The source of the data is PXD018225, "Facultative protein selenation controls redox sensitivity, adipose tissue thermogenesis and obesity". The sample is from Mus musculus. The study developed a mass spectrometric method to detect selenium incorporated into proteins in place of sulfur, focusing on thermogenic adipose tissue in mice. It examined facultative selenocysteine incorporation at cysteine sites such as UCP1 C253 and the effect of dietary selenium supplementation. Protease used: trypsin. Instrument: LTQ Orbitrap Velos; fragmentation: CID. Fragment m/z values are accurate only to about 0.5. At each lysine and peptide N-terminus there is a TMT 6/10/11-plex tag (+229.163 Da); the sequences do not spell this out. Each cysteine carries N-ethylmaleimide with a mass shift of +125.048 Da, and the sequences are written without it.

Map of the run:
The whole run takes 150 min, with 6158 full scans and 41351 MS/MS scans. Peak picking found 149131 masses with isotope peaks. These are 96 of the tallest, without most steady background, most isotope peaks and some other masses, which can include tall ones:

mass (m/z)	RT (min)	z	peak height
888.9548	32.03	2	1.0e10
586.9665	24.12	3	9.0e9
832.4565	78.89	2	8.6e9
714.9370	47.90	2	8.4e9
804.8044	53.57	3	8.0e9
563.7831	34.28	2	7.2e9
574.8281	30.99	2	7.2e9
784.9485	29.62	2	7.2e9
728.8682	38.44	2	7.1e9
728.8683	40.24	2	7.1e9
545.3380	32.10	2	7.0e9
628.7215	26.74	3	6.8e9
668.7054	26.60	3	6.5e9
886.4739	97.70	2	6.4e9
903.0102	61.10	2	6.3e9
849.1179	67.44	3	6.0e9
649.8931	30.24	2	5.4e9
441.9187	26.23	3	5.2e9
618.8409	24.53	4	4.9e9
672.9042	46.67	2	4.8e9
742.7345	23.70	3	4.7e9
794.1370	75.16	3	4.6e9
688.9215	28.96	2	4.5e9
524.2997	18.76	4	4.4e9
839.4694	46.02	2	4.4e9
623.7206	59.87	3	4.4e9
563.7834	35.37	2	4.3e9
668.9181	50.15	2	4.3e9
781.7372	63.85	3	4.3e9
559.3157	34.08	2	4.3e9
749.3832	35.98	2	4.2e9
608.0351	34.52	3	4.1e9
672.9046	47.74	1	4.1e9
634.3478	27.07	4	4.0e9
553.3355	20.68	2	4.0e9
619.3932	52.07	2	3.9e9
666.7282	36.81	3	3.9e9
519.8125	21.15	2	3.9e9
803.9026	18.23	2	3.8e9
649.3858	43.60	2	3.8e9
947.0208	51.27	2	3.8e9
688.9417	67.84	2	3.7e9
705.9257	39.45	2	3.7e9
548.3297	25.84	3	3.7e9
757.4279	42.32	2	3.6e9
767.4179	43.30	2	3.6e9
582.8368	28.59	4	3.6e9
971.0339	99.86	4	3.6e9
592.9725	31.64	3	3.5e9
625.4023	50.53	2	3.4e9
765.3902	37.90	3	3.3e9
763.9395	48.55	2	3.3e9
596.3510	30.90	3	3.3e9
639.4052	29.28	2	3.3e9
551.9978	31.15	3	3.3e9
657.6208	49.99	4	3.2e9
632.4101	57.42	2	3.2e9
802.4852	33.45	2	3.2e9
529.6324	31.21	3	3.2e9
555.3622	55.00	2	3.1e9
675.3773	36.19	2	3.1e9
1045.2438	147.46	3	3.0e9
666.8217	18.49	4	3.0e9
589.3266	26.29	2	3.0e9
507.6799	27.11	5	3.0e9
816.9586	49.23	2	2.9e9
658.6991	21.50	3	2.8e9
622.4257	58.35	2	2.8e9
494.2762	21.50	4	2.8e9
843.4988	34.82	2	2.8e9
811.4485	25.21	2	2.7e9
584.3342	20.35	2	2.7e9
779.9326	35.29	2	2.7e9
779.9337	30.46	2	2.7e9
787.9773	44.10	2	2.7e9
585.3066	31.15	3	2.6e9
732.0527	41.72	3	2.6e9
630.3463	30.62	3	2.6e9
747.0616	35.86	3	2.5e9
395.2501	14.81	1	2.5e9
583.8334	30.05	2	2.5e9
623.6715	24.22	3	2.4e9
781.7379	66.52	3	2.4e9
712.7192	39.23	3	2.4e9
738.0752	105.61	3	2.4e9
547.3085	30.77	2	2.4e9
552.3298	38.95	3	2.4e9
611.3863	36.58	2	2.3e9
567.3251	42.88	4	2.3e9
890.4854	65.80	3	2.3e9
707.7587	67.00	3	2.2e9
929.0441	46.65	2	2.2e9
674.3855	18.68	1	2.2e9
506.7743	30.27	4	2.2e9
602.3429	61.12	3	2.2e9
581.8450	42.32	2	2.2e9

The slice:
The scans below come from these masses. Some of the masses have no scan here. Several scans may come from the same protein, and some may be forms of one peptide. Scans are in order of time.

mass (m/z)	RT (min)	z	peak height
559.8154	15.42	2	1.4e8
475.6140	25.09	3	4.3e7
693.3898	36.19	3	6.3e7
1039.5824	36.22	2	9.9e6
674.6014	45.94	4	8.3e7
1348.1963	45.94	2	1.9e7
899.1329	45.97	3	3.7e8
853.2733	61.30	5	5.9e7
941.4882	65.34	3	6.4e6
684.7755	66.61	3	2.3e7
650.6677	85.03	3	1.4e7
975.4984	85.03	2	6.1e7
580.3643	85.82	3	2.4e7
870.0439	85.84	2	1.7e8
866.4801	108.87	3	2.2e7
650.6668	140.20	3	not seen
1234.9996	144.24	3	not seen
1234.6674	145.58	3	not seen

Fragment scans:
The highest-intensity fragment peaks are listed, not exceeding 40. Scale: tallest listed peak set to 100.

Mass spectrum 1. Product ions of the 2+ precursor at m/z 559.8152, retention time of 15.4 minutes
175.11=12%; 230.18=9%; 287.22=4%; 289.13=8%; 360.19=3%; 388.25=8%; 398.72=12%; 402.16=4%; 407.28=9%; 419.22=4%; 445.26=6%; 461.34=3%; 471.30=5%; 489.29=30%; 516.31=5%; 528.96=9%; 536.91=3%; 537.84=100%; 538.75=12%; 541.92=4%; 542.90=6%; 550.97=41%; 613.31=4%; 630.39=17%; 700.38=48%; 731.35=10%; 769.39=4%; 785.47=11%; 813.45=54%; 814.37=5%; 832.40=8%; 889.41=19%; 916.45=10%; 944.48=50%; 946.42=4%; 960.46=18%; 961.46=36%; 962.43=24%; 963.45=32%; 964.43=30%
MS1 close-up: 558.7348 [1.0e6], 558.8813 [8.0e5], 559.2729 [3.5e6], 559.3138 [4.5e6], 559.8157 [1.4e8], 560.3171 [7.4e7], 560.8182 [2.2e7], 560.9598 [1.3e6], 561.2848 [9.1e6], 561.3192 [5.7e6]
Peak identities:
- 813.45: b6
- 944.48: b7
- 700.38: b5
- 550.97: prec-H2O++
- 489.29: b3
- 630.39: y5
- 175.11: y1
- 785.47: a6
- 731.35: y6
- 832.40: y7
- 289.13: y2-NH3
- 388.25: b2
- 516.31: y4-NH3
- 471.30: b3-H2O
- 613.31: y5-NH3
- 402.16: y3-NH3
- 419.22: y3
- 287.22: b1
- 461.34: a3
- 360.19: a2
Proposed peptide: GTTPNLMR
P(correct): 0.99

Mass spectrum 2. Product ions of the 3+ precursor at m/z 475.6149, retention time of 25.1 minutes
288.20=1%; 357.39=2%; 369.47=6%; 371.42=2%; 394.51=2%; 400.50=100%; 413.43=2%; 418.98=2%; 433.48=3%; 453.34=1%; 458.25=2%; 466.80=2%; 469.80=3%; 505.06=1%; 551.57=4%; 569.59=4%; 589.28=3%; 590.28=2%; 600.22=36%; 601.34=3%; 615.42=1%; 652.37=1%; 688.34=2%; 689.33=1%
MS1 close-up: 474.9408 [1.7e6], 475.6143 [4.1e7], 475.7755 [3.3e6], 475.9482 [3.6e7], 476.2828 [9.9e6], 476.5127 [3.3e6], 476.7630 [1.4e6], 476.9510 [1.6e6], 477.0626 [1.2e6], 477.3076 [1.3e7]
Peak identities: no ion series assigned
Proposed peptide: no confident match

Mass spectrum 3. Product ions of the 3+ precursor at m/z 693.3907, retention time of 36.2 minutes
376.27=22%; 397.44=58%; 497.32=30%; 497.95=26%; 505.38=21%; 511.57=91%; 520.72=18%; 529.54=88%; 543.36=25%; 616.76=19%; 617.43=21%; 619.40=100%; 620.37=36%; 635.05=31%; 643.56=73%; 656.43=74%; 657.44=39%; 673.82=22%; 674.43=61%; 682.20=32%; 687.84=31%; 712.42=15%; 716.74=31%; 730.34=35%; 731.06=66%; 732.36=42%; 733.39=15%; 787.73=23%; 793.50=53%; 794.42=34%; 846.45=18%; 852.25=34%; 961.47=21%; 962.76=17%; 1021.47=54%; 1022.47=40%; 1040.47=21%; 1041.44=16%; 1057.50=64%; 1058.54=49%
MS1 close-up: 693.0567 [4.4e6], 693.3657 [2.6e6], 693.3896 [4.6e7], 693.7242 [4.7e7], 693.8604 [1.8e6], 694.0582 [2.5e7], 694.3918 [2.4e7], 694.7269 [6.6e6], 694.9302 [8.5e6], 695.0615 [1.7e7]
Peak identities:
- 619.40: y3
- 511.57: b6++
- 529.54: y7++
- 656.43: b4
- 643.56: y8++
- 1057.50: y7
- 397.44: b5++
- 1021.47: b6
- 793.50: b5
- 1058.54: y7 M+1
- 732.36: y4
- 1022.47: b6 M+1
- 657.44: b4 M+1
- 620.37: y3 M+1
- 730.34: b10++
- 794.42: b5 M+1
- 852.25: b12++
- 543.36: b3
- 787.73: b11++
- 376.27: y1
- 673.82: b9++
- 1040.47: y7-NH3
- 505.38: y2
- 616.76: b8++
- 520.72: y7-NH3++ or y7-H2O++
- 846.45: y5
- 1041.44: y7-NH3 M+1
- 733.39: y4 M+1
Proposed peptide: TVLIHCPNNINEK
P(correct): 0.99

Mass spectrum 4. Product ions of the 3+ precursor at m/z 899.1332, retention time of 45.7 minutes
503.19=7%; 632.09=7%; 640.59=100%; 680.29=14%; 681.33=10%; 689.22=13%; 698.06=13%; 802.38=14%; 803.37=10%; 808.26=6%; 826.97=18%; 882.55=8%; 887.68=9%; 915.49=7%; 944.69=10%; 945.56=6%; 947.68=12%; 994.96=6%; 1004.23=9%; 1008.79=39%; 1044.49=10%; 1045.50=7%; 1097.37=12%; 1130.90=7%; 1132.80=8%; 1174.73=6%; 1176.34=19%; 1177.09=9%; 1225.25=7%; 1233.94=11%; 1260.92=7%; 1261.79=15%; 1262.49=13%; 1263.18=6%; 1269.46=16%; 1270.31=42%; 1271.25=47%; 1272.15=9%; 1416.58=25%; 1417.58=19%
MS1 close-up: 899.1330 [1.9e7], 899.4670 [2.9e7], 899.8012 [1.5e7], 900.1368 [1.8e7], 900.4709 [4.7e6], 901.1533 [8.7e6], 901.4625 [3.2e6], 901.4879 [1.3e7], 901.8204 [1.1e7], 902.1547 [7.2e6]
Peak identities:
- 640.59: y9++
- 1008.79: b13++
- 1416.58: b10
- 1417.58: b10 M+1
- 1176.34: y18++
- 680.29: y6
- 802.38: b5
- 698.06: y10++
- 689.22: b4
- 1097.37: y16++
- 947.68: y14++
- 944.69: b12++
- 1044.49: b7
- 1004.23: y15++
- 887.68: b11++
- 1132.80: y17++
- 503.19: b3
- 1045.50: b7 M+1
- 915.49: b6
- 994.96: y15-H2O++
- 808.26: y7
Proposed peptide: DSAWILEQEDKNQPFSSSR
P(correct): 0.99

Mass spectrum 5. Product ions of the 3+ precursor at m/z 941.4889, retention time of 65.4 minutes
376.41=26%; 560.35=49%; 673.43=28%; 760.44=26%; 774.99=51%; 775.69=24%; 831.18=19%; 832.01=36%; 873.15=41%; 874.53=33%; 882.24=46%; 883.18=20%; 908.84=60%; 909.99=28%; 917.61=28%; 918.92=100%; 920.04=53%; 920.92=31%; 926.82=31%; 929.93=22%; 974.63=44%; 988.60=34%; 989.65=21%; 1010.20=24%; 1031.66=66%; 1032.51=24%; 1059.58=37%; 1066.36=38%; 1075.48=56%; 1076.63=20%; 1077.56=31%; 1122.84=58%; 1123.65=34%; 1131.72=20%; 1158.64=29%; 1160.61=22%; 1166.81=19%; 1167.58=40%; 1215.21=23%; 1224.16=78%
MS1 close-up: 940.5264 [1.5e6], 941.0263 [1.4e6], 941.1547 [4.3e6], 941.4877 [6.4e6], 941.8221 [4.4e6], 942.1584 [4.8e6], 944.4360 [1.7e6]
Peak identities:
- 1031.66: b16++
- 1075.48: b17++
- 774.99: b11++
- 560.35: y3
- 882.24: b13++
- 974.63: b15++
- 873.15: y13++
- 1059.58: y8
- 988.60: y7
- 874.53: y6
- 1077.56: b8
- 917.61: b14++
- 673.43: y4
- 376.41: y1
- 760.44: y5
- 1160.61: y9
- 989.65: y7 M+1
- 1131.72: b18++
- 831.18: b12++
- 1166.81: b19++
Proposed peptide: FSHQGSGFQCDLTANNSIALK at M+1
P(correct): 0.65
Runners-up: FSHQGSGFQ[Deamidated]CDLTANNSIALK - 0.25; FSHQ[Deamidated]GSGFQCDLTANNSIALK - 0.05
A deamidated peptide is hard to tell from a heavier isotope of the unmodified one.

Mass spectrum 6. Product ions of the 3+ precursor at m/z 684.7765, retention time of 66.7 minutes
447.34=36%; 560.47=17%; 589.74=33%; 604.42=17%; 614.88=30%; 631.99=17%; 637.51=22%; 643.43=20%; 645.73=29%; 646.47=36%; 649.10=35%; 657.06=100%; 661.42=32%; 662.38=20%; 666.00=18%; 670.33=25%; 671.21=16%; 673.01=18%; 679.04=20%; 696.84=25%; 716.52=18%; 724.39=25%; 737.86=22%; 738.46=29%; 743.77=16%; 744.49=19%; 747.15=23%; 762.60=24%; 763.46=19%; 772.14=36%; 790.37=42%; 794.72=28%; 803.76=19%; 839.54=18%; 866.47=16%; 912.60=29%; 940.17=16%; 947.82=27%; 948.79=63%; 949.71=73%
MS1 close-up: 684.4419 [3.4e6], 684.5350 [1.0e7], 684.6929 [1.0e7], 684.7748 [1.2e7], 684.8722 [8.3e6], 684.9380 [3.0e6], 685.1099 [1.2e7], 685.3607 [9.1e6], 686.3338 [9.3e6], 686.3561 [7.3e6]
Peak identities:
- 447.34: y2
- 589.74: b7++
- 661.42: y4
- 696.84: b9++
- 762.60: y5
- 747.15: b10++
- 679.04: prec-H2O+++
- 803.76: b11++
- 744.49: y5-H2O
- 560.47: y3
Proposed peptide: YKGVLGTITTLAK
P(correct): 0.90

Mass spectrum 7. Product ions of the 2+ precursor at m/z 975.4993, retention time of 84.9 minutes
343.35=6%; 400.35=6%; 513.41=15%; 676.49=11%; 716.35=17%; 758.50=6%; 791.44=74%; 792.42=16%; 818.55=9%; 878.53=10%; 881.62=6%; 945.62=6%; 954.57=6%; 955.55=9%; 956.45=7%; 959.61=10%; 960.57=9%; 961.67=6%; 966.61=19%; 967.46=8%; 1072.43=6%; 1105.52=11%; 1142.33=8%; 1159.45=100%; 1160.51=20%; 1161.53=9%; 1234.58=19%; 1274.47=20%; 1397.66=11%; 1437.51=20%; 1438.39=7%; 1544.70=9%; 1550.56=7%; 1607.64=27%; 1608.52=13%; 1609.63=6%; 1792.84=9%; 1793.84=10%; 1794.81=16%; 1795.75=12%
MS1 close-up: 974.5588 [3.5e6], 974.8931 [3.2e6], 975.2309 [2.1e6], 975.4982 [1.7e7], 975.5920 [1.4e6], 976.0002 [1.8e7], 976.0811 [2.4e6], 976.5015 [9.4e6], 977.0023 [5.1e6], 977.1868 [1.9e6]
Peak identities:
- 1159.45: y10
- 791.44: b5
- 1607.64: y14
- 1274.47: y11
- 1160.51: y10 M+1
- 1437.51: y12
- 1234.58: b9
- 966.61: prec-H2O++
- 716.35: y6
- 792.42: b5 M+1
- 513.41: b3
- 1608.52: y14 M+1
- 1105.52: b8
- 676.49: b4
- 1397.66: b10
- 878.53: b6
- 959.61: b7-H2O
- 1544.70: b11
- 1550.56: y13
- 1438.39: y12 M+1
- 400.35: b2
- 1072.43: y9
- 343.35: b1
Proposed peptide: IGLYDSVQEYFSSGR
P(correct): 0.99

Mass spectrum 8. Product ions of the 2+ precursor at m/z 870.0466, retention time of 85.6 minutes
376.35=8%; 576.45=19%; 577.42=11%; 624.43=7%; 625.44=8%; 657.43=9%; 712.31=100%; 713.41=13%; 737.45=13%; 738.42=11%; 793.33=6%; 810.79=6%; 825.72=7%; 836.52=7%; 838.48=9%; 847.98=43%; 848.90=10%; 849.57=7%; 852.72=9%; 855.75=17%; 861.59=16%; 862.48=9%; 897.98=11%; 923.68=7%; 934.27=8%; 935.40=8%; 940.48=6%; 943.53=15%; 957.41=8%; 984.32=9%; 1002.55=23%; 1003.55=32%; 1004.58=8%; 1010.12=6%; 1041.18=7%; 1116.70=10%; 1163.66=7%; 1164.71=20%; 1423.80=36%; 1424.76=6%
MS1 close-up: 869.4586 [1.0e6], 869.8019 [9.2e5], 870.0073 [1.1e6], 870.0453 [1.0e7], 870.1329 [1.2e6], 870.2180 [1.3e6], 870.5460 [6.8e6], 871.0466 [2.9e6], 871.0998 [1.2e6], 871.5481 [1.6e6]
Peak identities:
- 712.31: y11++
- 1002.55: y7
- 576.45: y3
- 737.45: b5
- 935.40: b7
- 376.35: y1
- 624.43: b4
- 1163.66: b9
Proposed peptide: SPPILPTLDSLK
P(correct): 0.95

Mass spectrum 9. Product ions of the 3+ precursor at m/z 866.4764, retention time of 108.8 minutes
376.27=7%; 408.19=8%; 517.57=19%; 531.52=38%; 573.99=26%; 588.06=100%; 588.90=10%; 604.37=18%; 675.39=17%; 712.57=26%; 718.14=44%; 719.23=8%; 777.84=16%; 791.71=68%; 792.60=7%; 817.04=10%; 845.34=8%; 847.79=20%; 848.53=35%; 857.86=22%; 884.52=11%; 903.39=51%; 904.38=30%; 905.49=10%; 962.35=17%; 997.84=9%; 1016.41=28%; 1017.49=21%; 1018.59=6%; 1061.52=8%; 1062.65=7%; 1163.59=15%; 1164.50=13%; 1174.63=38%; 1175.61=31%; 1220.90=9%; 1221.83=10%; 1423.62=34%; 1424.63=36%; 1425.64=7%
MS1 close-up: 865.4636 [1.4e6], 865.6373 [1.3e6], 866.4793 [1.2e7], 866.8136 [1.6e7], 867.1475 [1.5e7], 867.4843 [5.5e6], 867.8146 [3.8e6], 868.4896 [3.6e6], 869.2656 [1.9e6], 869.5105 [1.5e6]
Peak identities:
- 588.06: b6++
- 791.71: b9++
- 903.39: y4
- 718.14: b8++
- 531.52: b5++
- 1174.63: b6
- 1424.63: y8 M+1
- 1423.62: y8
- 1175.61: b6 M+1
- 904.38: y4 M+1
- 1016.41: y5
- 712.57: y8++
- 1017.49: y5 M+1
- 847.79: b10++
- 604.37: y2
- 675.39: y3
- 962.35: b11++
- 1163.59: y6
- 1164.50: y6 M+1
- 997.84: b12++
- 1061.52: b5
- 376.27: y1
Proposed peptide: EKPTFIPYFICACK
P(correct): 0.99

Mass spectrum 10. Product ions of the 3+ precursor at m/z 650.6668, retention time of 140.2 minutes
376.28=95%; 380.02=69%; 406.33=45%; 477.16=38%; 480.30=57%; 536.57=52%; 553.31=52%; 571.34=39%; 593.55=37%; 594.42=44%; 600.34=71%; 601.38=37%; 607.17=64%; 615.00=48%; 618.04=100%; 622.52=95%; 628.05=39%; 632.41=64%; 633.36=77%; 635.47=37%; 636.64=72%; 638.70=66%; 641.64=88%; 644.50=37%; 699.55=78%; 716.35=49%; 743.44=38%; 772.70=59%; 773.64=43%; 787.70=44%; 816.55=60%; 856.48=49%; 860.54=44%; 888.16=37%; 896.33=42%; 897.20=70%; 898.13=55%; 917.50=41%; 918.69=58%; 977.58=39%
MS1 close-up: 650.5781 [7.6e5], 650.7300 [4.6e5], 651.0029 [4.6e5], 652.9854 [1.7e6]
Peak identities:
- 618.04: b9++
- 699.55: b10++
- 816.55: b12++
- 553.31: y5
- 716.35: y6
- 406.33: y4
- 977.58: b7
Proposed peptide: IGLYDSVQEYFSSGR
P(correct): 0.90

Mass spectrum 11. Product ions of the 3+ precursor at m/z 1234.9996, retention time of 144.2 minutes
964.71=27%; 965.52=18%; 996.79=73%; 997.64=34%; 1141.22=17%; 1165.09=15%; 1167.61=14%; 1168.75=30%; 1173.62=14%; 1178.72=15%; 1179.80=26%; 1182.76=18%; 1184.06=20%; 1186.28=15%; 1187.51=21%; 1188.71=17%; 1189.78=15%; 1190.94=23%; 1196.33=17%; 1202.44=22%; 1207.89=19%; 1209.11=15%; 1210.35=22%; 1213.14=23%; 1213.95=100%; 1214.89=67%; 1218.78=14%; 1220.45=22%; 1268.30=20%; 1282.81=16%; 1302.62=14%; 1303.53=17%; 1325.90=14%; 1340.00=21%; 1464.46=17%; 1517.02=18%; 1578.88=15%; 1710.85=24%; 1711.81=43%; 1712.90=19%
Peak identities: no ion series assigned
Proposed peptide: no confident match

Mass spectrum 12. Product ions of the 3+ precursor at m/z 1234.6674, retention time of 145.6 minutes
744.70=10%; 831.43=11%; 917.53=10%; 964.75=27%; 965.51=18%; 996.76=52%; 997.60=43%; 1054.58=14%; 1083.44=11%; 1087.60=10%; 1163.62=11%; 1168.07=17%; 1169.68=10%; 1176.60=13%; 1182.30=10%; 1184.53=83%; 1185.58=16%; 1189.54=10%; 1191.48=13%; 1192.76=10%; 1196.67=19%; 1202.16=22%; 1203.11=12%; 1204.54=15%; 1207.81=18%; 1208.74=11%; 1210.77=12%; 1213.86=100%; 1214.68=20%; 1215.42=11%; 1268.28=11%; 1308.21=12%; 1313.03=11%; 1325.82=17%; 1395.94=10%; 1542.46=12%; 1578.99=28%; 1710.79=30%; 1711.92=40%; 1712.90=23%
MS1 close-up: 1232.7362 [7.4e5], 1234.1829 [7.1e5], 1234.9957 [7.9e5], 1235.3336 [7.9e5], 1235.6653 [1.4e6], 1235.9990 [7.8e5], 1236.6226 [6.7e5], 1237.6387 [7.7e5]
Peak identities:
- 996.76: y16++
- 1710.79: b14
- 1578.99: b13-NH3
- 1196.67: y7
- 1210.77: y20++
- 831.43: y5
- 1189.54: b21++
- 1395.94: b11
Proposed peptide: VIQLGTLVDNLTVDPATGDILAGCHPNPM[Oxidation]K
P(correct): 0.60
Runners-up: another sequence or form - 0.40

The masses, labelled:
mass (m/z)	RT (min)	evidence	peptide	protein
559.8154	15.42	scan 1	GTTPNLMR	Ucp1
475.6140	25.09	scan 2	unlabelled	-
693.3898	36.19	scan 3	TVLIHCPNNINEK	Mtpap
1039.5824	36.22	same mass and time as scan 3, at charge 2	TVLIHCPNNINEK	Mtpap
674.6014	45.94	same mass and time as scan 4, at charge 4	DSAWILEQEDKNQPFSSSR	Mtpap
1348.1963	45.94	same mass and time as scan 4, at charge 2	DSAWILEQEDKNQPFSSSR	Mtpap
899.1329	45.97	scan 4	DSAWILEQEDKNQPFSSSR	Mtpap
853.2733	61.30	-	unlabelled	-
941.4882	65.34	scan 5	FSHQGSGFQCDLTANNSIALK at M+1 (uncertain)	Mtpap
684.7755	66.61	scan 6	YKGVLGTITTLAK	Ucp1
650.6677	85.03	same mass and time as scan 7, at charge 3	IGLYDSVQEYFSSGR	Ucp1
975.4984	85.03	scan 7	IGLYDSVQEYFSSGR	Ucp1
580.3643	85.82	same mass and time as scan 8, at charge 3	SPPILPTLDSLK	Mtpap
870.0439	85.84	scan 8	SPPILPTLDSLK	Mtpap
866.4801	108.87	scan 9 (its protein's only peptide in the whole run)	EKPTFIPYFICACK	Supt6h (rests on one peptide)
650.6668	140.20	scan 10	IGLYDSVQEYFSSGR	Ucp1
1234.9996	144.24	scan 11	unlabelled	-
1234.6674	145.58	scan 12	VIQLGTLVDNLTVDPATGDILAGCHPNPM[Oxidation]K (uncertain)	Pon3, if the peptide is right

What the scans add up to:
- Scans 1, 6, 7 and 10: 3 peptides of Mitochondrial brown fat uncoupling protein 1 (Ucp1, P12242). These scans cover residues 55-67, 93-107 and 176-183 of its 307 residues.
- Scans 3, 4, 5 and 8: 4 peptides of Poly(A) RNA polymerase, mitochondrial (Mtpap, Q9D0D3). These scans cover residues 77-89, 318-338, 395-406 and 507-525 of its 585 residues.